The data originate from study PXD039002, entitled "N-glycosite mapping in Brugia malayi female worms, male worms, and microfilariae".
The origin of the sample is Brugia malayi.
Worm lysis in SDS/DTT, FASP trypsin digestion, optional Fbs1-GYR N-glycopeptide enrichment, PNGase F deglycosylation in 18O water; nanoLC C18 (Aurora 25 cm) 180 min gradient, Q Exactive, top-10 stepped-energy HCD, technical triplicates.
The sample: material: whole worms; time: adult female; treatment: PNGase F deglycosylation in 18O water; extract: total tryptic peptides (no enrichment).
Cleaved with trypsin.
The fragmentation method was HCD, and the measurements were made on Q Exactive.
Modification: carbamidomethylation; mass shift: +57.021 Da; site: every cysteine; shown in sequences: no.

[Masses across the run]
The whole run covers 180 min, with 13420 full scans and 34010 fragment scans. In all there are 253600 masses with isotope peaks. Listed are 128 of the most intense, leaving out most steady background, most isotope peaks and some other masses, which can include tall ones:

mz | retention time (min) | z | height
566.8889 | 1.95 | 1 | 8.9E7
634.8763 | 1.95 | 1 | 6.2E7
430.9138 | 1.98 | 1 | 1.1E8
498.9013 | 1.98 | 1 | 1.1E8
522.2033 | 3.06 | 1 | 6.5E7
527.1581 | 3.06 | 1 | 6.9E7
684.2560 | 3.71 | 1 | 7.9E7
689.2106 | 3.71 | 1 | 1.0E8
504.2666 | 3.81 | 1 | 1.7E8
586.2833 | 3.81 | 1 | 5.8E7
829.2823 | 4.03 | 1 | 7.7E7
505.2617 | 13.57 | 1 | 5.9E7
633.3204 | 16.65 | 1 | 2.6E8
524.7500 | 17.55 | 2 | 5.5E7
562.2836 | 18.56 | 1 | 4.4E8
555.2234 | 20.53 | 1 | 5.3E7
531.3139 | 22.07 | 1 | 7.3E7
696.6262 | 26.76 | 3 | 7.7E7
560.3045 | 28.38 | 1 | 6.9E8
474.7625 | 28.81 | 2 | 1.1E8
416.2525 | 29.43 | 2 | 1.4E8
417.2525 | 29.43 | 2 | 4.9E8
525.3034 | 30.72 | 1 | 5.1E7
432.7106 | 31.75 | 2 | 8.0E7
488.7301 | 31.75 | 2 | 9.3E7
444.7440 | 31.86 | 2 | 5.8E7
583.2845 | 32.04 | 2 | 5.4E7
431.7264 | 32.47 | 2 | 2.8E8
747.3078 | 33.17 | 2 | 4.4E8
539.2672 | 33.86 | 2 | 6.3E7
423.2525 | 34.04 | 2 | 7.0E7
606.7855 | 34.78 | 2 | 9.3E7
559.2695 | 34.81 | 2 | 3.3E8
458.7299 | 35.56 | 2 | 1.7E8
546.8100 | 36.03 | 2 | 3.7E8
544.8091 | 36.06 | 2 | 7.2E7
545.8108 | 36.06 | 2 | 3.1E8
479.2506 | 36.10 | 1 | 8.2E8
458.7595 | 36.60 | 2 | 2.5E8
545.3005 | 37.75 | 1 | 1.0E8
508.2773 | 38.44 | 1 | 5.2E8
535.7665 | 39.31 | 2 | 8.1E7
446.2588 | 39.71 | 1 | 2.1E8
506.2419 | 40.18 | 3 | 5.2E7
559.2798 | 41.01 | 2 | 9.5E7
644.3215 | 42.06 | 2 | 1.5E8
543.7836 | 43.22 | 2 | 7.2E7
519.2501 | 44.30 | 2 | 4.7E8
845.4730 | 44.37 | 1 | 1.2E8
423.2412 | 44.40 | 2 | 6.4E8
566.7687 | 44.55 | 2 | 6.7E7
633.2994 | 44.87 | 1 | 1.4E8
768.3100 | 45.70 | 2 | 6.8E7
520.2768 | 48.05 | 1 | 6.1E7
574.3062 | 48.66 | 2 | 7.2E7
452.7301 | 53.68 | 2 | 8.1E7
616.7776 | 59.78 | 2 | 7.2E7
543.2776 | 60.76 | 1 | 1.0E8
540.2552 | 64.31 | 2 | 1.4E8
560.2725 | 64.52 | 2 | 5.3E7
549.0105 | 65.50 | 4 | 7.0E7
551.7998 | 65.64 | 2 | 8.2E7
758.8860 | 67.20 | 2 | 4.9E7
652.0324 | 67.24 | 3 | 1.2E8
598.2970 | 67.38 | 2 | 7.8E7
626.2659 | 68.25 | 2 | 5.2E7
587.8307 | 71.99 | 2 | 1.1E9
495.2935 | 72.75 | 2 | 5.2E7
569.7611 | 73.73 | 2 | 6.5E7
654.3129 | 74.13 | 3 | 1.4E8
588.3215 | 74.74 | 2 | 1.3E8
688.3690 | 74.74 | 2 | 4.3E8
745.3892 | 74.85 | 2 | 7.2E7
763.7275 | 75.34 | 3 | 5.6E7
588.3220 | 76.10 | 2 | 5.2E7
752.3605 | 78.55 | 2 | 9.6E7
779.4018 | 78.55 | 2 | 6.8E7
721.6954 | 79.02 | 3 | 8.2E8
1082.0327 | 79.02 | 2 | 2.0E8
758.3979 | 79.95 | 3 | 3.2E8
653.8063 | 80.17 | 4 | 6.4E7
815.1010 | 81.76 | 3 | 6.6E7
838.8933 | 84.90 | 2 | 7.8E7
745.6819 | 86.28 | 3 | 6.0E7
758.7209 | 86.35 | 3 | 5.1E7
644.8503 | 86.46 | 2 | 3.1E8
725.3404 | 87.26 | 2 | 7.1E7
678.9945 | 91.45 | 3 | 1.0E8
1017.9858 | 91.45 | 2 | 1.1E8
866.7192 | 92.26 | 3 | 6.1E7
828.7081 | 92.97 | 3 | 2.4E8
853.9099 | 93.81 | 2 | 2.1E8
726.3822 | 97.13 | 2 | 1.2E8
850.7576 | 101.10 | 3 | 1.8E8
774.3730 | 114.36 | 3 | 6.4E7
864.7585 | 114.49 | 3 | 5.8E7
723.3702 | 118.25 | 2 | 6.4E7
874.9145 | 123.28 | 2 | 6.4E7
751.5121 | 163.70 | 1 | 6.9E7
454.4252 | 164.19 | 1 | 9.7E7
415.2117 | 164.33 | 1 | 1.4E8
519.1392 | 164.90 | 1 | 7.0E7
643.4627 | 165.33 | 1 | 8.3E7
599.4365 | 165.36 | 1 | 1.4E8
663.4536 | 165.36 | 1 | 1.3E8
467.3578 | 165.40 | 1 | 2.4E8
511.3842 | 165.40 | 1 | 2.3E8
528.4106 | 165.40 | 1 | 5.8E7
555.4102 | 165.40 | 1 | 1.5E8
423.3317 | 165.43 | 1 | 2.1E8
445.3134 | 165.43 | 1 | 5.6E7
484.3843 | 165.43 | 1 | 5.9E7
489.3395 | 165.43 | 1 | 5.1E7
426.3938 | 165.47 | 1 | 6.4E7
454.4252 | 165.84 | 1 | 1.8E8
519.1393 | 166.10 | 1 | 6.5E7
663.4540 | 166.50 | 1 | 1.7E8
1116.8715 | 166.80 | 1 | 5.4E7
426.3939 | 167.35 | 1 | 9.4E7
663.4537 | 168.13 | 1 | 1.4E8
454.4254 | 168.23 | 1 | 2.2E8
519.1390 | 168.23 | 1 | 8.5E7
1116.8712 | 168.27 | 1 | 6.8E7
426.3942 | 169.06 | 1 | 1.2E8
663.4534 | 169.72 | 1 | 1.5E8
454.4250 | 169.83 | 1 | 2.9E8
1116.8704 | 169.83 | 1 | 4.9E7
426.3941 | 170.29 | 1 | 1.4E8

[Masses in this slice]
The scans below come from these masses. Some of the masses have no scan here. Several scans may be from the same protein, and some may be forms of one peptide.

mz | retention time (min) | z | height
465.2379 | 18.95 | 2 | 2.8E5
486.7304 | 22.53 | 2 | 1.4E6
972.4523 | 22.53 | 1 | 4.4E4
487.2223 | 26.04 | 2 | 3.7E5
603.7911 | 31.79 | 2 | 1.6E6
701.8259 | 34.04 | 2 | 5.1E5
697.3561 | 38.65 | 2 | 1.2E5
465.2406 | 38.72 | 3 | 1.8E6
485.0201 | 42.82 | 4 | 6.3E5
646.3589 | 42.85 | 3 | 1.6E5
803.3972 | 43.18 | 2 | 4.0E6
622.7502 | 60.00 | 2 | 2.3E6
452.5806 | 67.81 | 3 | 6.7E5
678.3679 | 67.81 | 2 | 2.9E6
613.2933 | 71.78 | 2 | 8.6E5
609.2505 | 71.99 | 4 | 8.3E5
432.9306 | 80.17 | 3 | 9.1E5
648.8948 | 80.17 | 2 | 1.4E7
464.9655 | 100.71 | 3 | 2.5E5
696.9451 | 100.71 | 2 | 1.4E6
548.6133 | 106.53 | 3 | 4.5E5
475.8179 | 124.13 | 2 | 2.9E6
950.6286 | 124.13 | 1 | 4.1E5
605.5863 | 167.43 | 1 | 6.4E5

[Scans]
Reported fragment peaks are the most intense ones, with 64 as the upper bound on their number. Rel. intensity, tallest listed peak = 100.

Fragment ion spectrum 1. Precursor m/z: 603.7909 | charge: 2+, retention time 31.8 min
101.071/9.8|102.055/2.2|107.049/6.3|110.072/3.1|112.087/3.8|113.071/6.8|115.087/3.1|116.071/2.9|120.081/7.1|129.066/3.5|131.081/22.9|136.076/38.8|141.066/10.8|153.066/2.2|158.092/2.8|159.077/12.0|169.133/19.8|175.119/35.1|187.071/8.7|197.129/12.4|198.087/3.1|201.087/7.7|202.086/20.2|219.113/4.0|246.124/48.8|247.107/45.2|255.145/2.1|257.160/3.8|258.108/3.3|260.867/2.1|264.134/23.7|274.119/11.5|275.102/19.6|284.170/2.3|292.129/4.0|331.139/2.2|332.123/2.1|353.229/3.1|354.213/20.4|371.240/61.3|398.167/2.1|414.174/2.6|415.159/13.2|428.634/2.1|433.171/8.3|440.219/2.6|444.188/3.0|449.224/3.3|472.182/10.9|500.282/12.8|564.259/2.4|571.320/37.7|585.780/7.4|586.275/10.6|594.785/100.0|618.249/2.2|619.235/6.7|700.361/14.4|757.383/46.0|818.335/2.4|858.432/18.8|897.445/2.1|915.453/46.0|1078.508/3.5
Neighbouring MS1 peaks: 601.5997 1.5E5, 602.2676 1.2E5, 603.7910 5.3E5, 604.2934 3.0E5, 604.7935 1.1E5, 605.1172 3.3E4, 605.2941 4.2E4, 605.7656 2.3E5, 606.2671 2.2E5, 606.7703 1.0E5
Shortlist:
  QYGTGEAEPVR (very high)
Marked peaks: 101.071: a1, 102.055: immonium E, 112.087: immonium R-NH3, 131.081: int(GT-CO), 136.076: immonium Y, 141.066: int(GT-H2O), 158.092: y1-NH3, 159.077: int(GT), 169.133: int(PV-CO), 175.119: y1, 187.071: int(GE), 197.129: int(PV), 201.087: int(EA), 257.160: y2-NH3, 258.108: int(GEA), 264.134: a2, 274.119: b2-H2O, 275.102: b2-NH3, 292.129: b2, 331.139: b3-H2O, 332.123: b3-NH3, 353.229: y3-H2O, 354.213: y3-NH3, 371.240: y3, 433.171: b4-NH3, 449.224: y9-H2O^2, 500.282: y4, 571.320: y5, 594.785: parent-H2O^2, 618.249: b6-H2O, 619.235: b6-NH3, 700.361: y6, 757.383: y7, 818.335: b8-H2O, 858.432: y8, 897.445: y9-H2O, 915.453: y9, 1078.508: y10

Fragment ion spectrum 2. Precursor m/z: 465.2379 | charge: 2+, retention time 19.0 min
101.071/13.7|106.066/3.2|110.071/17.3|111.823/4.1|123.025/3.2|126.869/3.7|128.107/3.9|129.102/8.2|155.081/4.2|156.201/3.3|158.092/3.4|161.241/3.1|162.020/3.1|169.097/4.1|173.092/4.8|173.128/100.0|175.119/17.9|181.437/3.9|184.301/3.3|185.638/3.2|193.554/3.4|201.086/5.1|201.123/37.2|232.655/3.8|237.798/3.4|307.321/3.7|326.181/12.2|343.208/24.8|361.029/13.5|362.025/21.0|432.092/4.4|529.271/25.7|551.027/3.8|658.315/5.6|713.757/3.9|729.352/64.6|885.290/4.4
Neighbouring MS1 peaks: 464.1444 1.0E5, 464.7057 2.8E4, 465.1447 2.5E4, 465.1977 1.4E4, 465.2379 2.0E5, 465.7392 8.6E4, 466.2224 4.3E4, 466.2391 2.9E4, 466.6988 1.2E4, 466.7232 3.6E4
Shortlist:
  TVAEGEPAR (very high)
Marked peaks: 158.092: y1-NH3, 169.097: int(PA), 173.092: int(AE-CO), 173.128: a2, 175.119: y1, 201.086: int(AE), 201.123: b2, 326.181: y3-NH3, 343.208: y3, 529.271: y5, 658.315: y6, 729.352: y7

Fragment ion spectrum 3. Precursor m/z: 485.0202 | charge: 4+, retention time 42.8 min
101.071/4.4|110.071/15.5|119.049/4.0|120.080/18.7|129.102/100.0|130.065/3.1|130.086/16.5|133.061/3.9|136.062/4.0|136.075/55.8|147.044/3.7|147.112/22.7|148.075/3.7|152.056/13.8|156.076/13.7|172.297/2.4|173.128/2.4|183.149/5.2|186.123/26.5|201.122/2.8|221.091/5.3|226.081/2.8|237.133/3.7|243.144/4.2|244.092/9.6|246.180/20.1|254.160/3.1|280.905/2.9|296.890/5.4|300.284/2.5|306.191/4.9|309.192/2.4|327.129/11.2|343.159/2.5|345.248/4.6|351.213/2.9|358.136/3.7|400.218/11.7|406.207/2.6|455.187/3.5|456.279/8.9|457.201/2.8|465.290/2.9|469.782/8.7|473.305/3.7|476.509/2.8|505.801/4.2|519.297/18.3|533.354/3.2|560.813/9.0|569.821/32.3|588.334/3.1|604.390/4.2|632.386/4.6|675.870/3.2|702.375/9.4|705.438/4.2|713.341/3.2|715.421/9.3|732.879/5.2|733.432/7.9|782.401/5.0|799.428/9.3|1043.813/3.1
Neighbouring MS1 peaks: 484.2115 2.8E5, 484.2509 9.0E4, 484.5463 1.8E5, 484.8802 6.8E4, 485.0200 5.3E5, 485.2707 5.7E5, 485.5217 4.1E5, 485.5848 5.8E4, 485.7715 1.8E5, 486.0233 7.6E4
Shortlist:
  YGGKPPRPIATPNDQVVK (very high)
Marked peaks: 101.071: immonium Q, 129.102: y1-H2O, 130.086: y1-NH3, 136.075: immonium Y, 147.112: y1, 173.128: y3^2, 186.123: int(GK), 221.091: b2, 243.144: int(GGK), 244.092: int(DQ), 246.180: y2, 254.160: int(PR), 327.129: int(PND), 343.159: int(DQV), 345.248: y3, 351.213: int(PPR), 358.136: int(NDQ), 400.218: y7^2, 406.207: b4, 455.187: int(PNDQ), 456.279: y4-NH3, 457.201: int(NDQV), 473.305: y4, 519.297: b10^2, 560.813: b11-H2O^2, 569.821: b11^2, 588.334: y5, 632.386: int(PPRPIA), 702.375: y6, 732.879: b14^2, 782.401: y7-NH3, 799.428: y7

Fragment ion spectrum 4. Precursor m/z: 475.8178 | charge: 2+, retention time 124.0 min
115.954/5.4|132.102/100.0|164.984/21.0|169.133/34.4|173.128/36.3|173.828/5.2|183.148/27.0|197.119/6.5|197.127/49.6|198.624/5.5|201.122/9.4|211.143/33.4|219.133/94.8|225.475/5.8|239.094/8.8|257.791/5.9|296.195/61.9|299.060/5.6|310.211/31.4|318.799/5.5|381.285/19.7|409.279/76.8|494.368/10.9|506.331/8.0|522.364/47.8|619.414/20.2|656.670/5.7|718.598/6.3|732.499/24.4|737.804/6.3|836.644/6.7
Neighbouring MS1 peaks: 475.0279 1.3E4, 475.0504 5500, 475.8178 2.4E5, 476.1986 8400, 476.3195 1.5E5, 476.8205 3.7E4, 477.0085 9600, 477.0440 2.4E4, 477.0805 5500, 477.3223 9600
Shortlist:
  IPVVLPISL (very high)
Marked peaks: 132.102: y1, 169.133: int(PV-CO), 183.148: a2, 197.127: int(PV), 201.122: y2-H2O, 211.143: b2, 219.133: y2, 296.195: int(PVV), 310.211: b3, 381.285: a4, 409.279: b4, 494.368: a5, 506.331: int(PVVLP), 522.364: b5, 619.414: b6, 732.499: b7

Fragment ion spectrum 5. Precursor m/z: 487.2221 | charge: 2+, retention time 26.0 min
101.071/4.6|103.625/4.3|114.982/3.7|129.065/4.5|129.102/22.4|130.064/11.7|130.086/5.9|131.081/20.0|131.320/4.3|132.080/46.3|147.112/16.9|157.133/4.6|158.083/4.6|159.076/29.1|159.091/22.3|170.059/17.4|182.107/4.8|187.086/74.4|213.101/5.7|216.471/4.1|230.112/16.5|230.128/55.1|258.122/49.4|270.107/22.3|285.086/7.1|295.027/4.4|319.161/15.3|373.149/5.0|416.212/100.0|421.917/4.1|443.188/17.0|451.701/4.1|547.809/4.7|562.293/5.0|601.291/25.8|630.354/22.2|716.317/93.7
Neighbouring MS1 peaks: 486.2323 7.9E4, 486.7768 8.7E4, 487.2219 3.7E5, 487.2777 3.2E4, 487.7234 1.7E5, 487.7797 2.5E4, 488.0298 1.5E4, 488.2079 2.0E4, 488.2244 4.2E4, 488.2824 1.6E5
Shortlist:
  AWN[Deamidated]GQPGDK (very high)
Marked peaks: 101.071: immonium Q, 129.102: y1-H2O, 130.086: y1-NH3, 147.112: y1, 159.091: immonium W, 230.128: a2, 258.122: b2, 270.107: int(PGD), 319.161: y3, 373.149: b3, 416.212: y4, 443.188: y8-NH3^2, 451.701: y8^2, 601.291: y6, 716.317: y7

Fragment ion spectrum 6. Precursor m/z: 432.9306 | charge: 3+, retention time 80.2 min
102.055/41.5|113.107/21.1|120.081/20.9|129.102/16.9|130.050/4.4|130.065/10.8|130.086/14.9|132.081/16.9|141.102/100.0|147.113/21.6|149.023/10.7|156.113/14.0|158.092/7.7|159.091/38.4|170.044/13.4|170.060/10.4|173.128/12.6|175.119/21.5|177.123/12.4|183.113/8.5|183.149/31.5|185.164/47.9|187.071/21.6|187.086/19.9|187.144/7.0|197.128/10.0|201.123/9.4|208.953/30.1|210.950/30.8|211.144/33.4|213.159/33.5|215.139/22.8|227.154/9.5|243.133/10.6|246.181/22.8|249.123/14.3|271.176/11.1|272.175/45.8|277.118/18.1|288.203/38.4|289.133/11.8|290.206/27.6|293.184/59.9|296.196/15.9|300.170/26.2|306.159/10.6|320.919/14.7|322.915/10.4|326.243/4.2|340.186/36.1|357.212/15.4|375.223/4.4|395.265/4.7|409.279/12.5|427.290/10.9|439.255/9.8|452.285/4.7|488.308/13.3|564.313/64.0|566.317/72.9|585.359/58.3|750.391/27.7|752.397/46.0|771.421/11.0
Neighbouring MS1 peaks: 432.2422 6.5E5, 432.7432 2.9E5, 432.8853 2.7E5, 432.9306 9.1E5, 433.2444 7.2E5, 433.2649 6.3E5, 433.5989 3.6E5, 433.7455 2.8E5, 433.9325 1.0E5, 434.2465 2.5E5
Shortlist:
  IVLTVGEPLEVK (very high)
Marked peaks: 102.055: immonium E, 129.102: y1-H2O, 130.086: y1-NH3, 147.113: y1, 185.164: a2, 213.159: b2, 246.181: y2, 293.184: y5^2, 326.243: b3, 340.186: int(EPL), 357.212: y3-H2O, 375.223: y3, 409.279: b4-H2O, 427.290: b4, 439.255: int(PLEV), 488.308: y4, 585.359: y5, 771.421: y7

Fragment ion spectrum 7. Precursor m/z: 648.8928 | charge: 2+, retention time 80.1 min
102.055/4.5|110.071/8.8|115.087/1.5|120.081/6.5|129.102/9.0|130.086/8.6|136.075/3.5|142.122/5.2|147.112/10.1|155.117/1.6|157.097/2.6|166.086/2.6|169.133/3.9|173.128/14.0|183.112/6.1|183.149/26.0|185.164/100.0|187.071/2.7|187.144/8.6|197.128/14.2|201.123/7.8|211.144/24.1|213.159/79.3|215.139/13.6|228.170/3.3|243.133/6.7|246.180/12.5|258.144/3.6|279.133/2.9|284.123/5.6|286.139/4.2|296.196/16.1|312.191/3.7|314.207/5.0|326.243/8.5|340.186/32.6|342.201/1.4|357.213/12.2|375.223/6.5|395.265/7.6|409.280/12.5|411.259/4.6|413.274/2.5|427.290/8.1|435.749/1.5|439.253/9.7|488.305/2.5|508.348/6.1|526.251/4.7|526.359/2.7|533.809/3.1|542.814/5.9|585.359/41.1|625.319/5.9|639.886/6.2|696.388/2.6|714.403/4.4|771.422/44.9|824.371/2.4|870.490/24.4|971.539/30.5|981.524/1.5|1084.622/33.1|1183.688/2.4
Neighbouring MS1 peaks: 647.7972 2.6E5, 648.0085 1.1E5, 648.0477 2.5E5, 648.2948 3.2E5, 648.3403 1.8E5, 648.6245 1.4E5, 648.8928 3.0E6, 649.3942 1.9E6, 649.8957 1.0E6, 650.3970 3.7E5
Same neutral mass as scan 6, at another charge and at about the same time. Recurring here: scan 6's b3, b4, y1, y2, y3, y4, y5 and y7.
Shortlist:
  IVLTVGEPLEVK (very high)
Marked peaks: 102.055: immonium E, 129.102: y1-H2O, 130.086: y1-NH3, 147.112: y1, 157.097: int(VG), 173.128: int(TV-CO), 183.112: int(TV-H2O), 183.149: int(PL-CO), 185.164: a2, 187.071: int(GE), 187.144: int(LT-CO), 197.128: int(LT-H2O), 201.123: int(TV), 211.144: int(PL), 213.159: b2, 215.139: int(LT), 228.170: y2-H2O, 243.133: int(LE), 246.180: y2, 258.144: int(TVG), 284.123: int(GEP), 286.139: int(VGE), 296.196: int(VLT-H2O), 314.207: int(VLT), 326.243: b3, 340.186: int(EPL), 342.201: int(LEV), 357.213: y3-H2O, 375.223: y3, 409.280: b4-H2O, 413.274: int(VLTV), 427.290: b4, 435.749: y8^2, 439.253: int(PLEV), 488.305: y4, 508.348: b5-H2O, 526.359: b5, 533.809: y10-H2O^2, 542.814: y10^2, 585.359: y5, 639.886: parent-H2O^2, 696.388: y6-H2O, 714.403: y6, 771.422: y7, 870.490: y8, 971.539: y9, 1084.622: y10, 1183.688: y11

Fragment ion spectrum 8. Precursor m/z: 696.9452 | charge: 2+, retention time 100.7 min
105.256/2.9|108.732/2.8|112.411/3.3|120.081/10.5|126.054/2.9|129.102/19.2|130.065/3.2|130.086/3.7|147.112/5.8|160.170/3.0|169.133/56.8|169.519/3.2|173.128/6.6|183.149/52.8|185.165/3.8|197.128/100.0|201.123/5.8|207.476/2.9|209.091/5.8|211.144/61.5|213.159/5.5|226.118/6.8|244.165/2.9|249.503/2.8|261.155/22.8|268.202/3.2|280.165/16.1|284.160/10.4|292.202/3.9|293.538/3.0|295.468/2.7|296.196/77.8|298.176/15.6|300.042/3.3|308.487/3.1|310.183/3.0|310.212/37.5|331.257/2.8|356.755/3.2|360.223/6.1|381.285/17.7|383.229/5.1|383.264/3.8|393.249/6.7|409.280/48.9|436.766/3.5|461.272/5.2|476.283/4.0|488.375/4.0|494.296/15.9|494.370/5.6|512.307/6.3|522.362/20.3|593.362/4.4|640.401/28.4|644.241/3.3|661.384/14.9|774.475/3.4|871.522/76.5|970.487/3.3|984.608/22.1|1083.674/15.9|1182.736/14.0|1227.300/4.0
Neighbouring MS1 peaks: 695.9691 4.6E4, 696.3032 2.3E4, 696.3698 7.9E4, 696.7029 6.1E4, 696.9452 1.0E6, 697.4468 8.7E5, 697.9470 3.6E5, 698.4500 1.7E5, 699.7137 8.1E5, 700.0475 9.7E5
Against scan 4, the neutral mass is about 442.25 Da heavier. Shared peaks include scan 4's b2, b3, b4 and b5. Shifted by that mass: that scan's y2 to 661.384 (y6 here).
Shortlist:
  IPVVLPISLTVNK (very high)
Marked peaks: 129.102: y1-H2O, 130.086: y1-NH3, 147.112: y1, 169.133: int(PV-CO), 173.128: int(IS-CO), 183.149: a2, 185.165: int(VL-CO), 197.128: int(PV), 201.123: int(IS), 211.144: b2, 213.159: int(VL), 261.155: y2, 280.165: int(PIS-H2O), 292.202: b3-H2O, 296.196: int(PVV), 298.176: int(PIS), 310.212: b3, 360.223: y3, 381.285: a4, 409.280: b4, 461.272: y4, 494.370: a5, 512.307: int(PISLT), 522.362: b5, 640.401: y12^2, 661.384: y6, 774.475: y7, 871.522: y8, 984.608: y9, 1083.674: y10, 1182.736: y11

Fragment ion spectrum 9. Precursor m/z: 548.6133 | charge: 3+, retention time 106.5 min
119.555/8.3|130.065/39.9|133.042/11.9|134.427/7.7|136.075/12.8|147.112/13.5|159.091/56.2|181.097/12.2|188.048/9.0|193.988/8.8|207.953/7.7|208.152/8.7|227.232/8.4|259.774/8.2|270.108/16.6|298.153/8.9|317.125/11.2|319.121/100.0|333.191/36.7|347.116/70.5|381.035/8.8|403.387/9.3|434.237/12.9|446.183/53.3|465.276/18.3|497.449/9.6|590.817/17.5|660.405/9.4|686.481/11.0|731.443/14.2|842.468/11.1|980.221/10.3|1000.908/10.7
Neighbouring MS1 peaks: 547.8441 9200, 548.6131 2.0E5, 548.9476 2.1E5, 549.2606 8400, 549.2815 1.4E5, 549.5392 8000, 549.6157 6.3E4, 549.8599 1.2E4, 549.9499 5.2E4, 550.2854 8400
Shortlist:
  CWVPGDPTAILTWK (very high)
Marked peaks: 133.042: a1, 147.112: y1, 159.091: immonium W, 270.108: int(PGD), 319.121: a2, 333.191: y2, 347.116: b2, 434.237: y3, 446.183: b3, 465.276: y8^2, 590.817: y11-H2O^2, 660.405: y5, 731.443: y6

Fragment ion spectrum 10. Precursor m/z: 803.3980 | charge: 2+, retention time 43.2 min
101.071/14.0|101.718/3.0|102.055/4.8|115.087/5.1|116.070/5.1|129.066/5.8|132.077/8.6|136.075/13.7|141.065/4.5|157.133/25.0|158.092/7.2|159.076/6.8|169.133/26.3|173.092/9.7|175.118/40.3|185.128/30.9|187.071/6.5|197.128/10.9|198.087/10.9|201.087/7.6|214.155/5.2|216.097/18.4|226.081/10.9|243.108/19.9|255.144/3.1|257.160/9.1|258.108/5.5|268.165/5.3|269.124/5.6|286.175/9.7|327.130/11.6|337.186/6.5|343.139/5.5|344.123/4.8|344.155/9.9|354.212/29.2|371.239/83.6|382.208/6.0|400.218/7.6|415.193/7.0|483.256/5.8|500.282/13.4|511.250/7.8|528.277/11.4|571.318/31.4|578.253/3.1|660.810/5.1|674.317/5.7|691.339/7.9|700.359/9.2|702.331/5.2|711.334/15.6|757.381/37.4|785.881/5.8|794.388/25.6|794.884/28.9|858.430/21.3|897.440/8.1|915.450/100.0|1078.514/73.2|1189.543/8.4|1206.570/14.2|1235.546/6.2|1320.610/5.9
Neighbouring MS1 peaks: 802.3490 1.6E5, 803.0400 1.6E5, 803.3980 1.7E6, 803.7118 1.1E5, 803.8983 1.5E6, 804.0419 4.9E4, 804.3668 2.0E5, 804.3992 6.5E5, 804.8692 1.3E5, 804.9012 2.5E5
Compared with scan 1, the neutral mass is about 399.21 Da heavier. Shared peaks include that scan's y3, y4, y5, y6, y7, y8, y9 and y10. Shifted by that mass: that scan's b2 to 691.339 (b6 here).
Shortlist:
  IATNQYGTGEAEPVR (very high)
Marked peaks: 101.071: immonium Q, 102.055: immonium E, 136.075: immonium Y, 141.065: int(GT-H2O), 157.133: a2, 158.092: y1-NH3, 159.076: int(GT), 169.133: int(PV-CO), 173.092: int(AT), 175.118: y1, 185.128: b2, 187.071: int(GE), 197.128: int(PV), 198.087: int(TN-H2O), 201.087: int(EA), 216.097: int(TN), 243.108: int(NQ), 257.160: y2-NH3, 258.108: int(GEA), 268.165: b3-H2O, 286.175: b3, 344.155: int(TNQ), 354.212: y3-NH3, 371.239: y3, 382.208: b4-H2O, 400.218: b4, 415.193: int(ATNQ), 483.256: y4-NH3, 500.282: y4, 511.250: b5-NH3, 528.277: b5, 571.318: y5, 660.810: y12^2, 674.317: b6-NH3, 691.339: b6, 700.359: y6, 702.331: y13-H2O^2, 711.334: y13^2, 757.381: y7, 794.388: parent-H2O^2, 794.884: parent-NH3^2, 858.430: y8, 897.440: y9-H2O, 915.450: y9, 1078.514: y10, 1189.543: y11-NH3, 1206.570: y11, 1235.546: b12, 1320.610: y12

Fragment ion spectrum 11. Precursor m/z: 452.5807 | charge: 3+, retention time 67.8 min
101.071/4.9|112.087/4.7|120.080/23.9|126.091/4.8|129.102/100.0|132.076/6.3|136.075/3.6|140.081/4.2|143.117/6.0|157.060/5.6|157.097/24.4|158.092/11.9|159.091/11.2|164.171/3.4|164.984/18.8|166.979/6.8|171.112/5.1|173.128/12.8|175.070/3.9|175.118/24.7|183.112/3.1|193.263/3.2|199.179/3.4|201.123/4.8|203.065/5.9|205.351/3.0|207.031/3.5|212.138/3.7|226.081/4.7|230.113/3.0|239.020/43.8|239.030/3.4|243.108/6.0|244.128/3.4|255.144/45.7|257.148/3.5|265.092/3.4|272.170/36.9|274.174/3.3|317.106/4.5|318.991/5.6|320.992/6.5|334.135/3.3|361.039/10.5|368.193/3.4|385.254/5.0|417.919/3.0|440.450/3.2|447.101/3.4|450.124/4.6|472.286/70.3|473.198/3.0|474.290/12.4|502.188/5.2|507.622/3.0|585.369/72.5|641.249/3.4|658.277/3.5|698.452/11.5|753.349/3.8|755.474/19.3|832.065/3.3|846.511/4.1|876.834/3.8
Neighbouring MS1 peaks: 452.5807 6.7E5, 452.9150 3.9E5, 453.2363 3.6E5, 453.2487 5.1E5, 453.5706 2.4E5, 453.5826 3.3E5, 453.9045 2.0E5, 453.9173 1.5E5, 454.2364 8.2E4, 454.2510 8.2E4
Shortlist:
  GVSDNQGILSIPR (very high)
Marked peaks: 101.071: immonium Q, 112.087: immonium R-NH3, 129.102: a2, 143.117: int(GI-CO), 157.097: b2, 158.092: y1-NH3, 171.112: int(GI), 173.128: int(LS-CO), 175.070: int(SD-CO), 175.118: y1, 183.112: int(LS-H2O), 201.123: int(LS), 203.065: int(SD), 243.108: int(NQ), 244.128: b3, 255.144: y2-NH3, 272.170: y2, 317.106: int(SDN), 385.254: y3, 472.286: y4, 473.198: b5, 585.369: y5, 641.249: b7-NH3, 658.277: b7, 698.452: y6, 753.349: b8-H2O, 755.474: y7

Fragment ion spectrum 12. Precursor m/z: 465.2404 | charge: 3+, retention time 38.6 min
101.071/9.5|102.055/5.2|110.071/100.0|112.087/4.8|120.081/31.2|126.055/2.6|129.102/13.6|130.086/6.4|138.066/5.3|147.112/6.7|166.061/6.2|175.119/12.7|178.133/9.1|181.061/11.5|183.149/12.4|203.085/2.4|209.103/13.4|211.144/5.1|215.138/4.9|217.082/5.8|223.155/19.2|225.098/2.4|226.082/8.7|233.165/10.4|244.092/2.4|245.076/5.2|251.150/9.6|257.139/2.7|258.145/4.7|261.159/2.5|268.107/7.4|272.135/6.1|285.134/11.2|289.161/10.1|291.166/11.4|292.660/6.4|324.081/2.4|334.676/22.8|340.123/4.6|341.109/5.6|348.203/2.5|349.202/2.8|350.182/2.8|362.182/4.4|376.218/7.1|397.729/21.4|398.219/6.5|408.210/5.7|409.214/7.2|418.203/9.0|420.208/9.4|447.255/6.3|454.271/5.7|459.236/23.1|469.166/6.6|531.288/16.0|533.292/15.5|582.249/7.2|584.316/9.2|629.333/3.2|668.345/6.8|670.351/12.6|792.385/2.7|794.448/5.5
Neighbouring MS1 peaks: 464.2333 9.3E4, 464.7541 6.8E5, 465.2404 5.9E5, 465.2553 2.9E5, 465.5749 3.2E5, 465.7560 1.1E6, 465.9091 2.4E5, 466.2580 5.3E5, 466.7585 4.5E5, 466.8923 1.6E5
Shortlist:
  QNDELPIHATQK (very high)
Marked peaks: 101.071: a1, 102.055: immonium E, 110.071: immonium H, 129.102: y1-H2O, 130.086: y1-NH3, 147.112: y1, 183.149: int(LP-CO), 209.103: int(HA), 211.144: int(LP), 217.082: int(DE-CO), 223.155: int(IH-CO), 225.098: b2-H2O, 226.082: b2-NH3, 245.076: int(DE), 251.150: int(IH), 258.145: y2-NH3, 292.660: y5^2, 340.123: b3-H2O, 341.109: b3-NH3, 348.203: int(PIH), 349.202: y6^2, 376.218: y3, 397.729: y7^2, 447.255: y4, 454.271: y8^2, 459.236: parent-H2O^3, 469.166: b4-H2O, 582.249: b5-H2O, 584.316: y5, 792.385: b7-H2O, 794.448: y7

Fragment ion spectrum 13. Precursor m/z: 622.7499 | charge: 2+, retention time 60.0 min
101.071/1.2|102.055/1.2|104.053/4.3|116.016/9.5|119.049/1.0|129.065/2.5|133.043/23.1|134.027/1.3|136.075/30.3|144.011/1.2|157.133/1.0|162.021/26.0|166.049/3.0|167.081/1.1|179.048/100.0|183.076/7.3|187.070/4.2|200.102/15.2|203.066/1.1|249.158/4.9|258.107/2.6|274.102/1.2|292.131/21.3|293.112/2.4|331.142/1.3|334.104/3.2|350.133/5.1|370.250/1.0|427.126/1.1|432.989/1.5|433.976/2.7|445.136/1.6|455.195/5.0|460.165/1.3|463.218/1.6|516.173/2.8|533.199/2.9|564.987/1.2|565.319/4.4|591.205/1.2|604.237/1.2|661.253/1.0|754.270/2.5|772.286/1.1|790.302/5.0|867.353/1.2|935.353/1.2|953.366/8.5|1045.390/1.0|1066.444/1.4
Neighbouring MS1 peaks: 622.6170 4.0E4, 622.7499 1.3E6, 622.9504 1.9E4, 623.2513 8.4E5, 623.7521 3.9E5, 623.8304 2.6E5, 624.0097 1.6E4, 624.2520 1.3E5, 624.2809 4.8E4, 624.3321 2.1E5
Shortlist:
  AQMSDAGEYIC (very high)
Marked peaks: 101.071: immonium Q, 102.055: immonium E, 104.053: immonium M, 129.065: int(AG), 133.043: immonium C(cam), 136.075: immonium Y, 179.048: y1, 183.076: b2-NH3, 187.070: int(DA), 200.102: b2, 203.066: int(SD), 258.107: int(AGE), 274.102: int(SDA), 292.131: y2, 293.112: int(EY), 331.142: b3, 334.104: int(MSD), 350.133: int(GEY), 455.195: y3, 463.218: int(GEYI), 516.173: b5-NH3, 533.199: b5, 604.237: b6, 661.253: b7, 772.286: b8-H2O, 790.302: b8, 935.353: b9-H2O, 953.366: b9, 1045.390: y9, 1066.444: b10

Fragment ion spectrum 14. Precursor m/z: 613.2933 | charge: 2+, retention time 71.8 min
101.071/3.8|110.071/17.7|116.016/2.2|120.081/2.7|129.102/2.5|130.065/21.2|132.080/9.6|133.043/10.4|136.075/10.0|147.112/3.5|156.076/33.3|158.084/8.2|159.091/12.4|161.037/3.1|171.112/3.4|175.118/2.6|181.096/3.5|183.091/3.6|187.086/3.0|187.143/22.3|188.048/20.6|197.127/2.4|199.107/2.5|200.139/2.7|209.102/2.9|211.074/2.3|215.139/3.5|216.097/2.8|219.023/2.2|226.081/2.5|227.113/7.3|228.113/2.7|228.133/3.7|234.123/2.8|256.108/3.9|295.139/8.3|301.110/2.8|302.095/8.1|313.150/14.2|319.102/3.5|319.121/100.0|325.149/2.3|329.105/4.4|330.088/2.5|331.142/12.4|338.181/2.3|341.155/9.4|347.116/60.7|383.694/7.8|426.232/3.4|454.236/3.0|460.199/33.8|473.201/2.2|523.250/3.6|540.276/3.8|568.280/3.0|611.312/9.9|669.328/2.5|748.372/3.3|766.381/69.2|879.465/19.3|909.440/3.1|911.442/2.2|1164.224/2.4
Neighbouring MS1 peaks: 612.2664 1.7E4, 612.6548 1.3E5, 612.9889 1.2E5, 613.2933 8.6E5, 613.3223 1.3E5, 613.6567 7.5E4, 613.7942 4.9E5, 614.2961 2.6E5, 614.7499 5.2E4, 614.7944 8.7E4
Shortlist:
  CWLPTNLNAH (very high)
Marked peaks: 110.071: immonium H, 133.043: a1, 156.076: y1, 159.091: immonium W, 171.112: int(PT-CO), 181.096: int(PT-H2O), 199.107: int(PT), 200.139: int(NL-CO), 209.102: y2-H2O, 216.097: int(TN), 227.113: y2, 228.133: int(NL), 295.139: int(PTN-H2O), 313.150: int(PTN), 319.121: a2, 329.105: b2-H2O, 341.155: y3, 347.116: b2, 383.694: y7^2, 426.232: int(LPTN), 454.236: y4, 460.199: b3, 540.276: int(PTNLN), 568.280: y5, 611.312: int(PTNLNA), 669.328: y6, 748.372: y7-H2O, 766.381: y7, 879.465: y8

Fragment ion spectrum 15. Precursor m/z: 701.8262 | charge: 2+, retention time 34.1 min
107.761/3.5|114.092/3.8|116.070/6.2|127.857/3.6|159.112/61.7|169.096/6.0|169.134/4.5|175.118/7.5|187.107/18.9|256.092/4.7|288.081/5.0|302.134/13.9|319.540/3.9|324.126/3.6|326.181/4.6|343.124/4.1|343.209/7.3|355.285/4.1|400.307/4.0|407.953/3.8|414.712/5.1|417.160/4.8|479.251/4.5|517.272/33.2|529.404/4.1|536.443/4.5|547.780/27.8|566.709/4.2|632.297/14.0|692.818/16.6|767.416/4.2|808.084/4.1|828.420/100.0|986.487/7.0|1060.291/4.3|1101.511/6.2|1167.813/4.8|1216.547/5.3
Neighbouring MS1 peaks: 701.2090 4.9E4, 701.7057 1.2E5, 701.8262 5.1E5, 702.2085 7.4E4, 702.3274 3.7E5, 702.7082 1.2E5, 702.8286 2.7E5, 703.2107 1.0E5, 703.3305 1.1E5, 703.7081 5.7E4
Shortlist:
  SVDDGTPVDSSPAR (very high)
Marked peaks: 159.112: a2, 169.096: b2-H2O, 175.118: y1, 187.107: b2, 288.081: int(DDG), 302.134: b3, 326.181: y3-NH3, 343.209: y3, 414.712: y8^2, 417.160: b4, 517.272: y5, 632.297: y6, 692.818: parent-H2O^2, 828.420: y8, 986.487: y10, 1101.511: y11, 1216.547: y12

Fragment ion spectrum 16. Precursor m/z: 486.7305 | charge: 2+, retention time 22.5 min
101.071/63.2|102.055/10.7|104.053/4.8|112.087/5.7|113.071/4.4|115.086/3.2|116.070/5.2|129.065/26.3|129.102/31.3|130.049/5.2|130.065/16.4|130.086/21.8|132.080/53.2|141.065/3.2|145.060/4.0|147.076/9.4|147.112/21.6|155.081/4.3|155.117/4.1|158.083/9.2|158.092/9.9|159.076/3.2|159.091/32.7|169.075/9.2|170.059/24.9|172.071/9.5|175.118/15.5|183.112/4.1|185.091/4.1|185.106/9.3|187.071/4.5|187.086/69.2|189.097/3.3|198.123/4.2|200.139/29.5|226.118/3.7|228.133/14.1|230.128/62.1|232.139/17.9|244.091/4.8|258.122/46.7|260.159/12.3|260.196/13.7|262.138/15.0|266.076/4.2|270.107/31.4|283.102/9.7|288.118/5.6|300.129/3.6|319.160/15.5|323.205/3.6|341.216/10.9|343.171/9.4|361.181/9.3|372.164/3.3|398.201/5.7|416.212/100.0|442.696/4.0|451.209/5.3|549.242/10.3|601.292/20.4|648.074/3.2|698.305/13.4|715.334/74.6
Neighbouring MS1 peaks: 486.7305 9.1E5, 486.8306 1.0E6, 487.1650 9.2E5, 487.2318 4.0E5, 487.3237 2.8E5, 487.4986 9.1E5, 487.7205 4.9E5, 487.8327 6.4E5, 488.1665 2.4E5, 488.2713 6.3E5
Compared with scan 5, the neutral mass is about 0.98 Da lighter. The peaks in common include scan 5's b2, y1, y3, y4 and y6. Shifted by that mass, divided by the ion's charge: scan 5's b3 to 372.164, y7 to 715.334, y8^2 to 451.209.
Shortlist:
  AWNGQPGDK (very high)
Marked peaks: 101.071: immonium Q, 129.102: y1-H2O, 130.086: y1-NH3, 147.112: y1, 155.081: int(PG), 159.091: immonium W, 172.071: int(NG), 198.123: int(QP-CO), 226.118: int(QP), 230.128: a2, 258.122: b2, 262.138: y2, 270.107: int(PGD), 300.129: int(NGQ), 319.160: y3, 372.164: b3, 398.201: y4-H2O, 416.212: y4, 442.696: y8-NH3^2, 451.209: y8^2, 601.292: y6, 698.305: y7-NH3, 715.334: y7

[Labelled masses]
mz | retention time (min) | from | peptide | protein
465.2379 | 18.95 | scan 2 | TVAEGEPAR | UNC-52/Perlecan, putative (A0A4E9FES7)
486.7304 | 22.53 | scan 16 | AWNGQPGDK | UNC-52/Perlecan, putative (A0A4E9FES7)
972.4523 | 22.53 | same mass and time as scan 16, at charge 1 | AWNGQPGDK | UNC-52/Perlecan, putative (A0A4E9FES7)
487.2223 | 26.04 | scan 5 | AWN[Deamidated]GQPGDK | UNC-52/Perlecan, putative (A0A4E9FES7)
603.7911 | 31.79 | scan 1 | QYGTGEAEPVR | UNC-52/Perlecan, putative (A0A4E9FES7)
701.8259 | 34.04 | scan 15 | SVDDGTPVDSSPAR | UNC-52/Perlecan, putative (A0A4E9FES7)
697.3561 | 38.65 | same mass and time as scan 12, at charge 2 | QNDELPIHATQK | UNC-52/Perlecan, putative (A0A4E9FES7)
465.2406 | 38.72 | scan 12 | QNDELPIHATQK | UNC-52/Perlecan, putative (A0A4E9FES7)
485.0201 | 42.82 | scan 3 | YGGKPPRPIATPNDQVVK | UNC-52/Perlecan, putative (A0A4E9FES7)
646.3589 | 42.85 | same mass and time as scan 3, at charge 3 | YGGKPPRPIATPNDQVVK | UNC-52/Perlecan, putative (A0A4E9FES7)
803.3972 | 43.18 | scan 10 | IATNQYGTGEAEPVR | UNC-52/Perlecan, putative (A0A4E9FES7)
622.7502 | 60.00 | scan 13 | AQMSDAGEYIC | UNC-52/Perlecan, putative (A0A4E9FES7)
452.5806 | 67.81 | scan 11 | GVSDNQGILSIPR | UNC-52/Perlecan, putative (A0A4E9FES7)
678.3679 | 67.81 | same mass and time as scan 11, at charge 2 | GVSDNQGILSIPR | UNC-52/Perlecan, putative (A0A4E9FES7)
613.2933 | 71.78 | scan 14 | CWLPTNLNAH | UNC-52/Perlecan, putative (A0A4E9FES7)
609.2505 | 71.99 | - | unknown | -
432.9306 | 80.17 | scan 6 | IVLTVGEPLEVK | UNC-52/Perlecan, putative (A0A4E9FES7)
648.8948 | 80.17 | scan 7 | IVLTVGEPLEVK | UNC-52/Perlecan, putative (A0A4E9FES7)
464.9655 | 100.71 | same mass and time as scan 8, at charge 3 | IPVVLPISLTVNK | UNC-52/Perlecan, putative (A0A4E9FES7)
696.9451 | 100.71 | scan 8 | IPVVLPISLTVNK | UNC-52/Perlecan, putative (A0A4E9FES7)
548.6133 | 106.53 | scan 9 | CWVPGDPTAILTWK | UNC-52/Perlecan, putative (A0A4E9FES7)
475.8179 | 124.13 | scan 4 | IPVVLPISL | UNC-52/Perlecan, putative (A0A4E9FES7)
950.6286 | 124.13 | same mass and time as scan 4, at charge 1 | IPVVLPISL | UNC-52/Perlecan, putative (A0A4E9FES7)
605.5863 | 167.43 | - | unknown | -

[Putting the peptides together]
- Scans 1, 2, 3, 4, 5, 6, 7, 8, 9, 10, 11, 12, 13, 14, 15 and 16: 14 peptides of UNC-52/Perlecan, putative (Bm8494, A0A4E9FES7). These scans cover residues 1331-1339, 1342-1355, 1457-1480, 1484-1497, 1543-1552, 1664-1675, 1719-1731, 1885-1902, 1959-1973, 1991-1999 and 2083-2094 of its 3391 residues.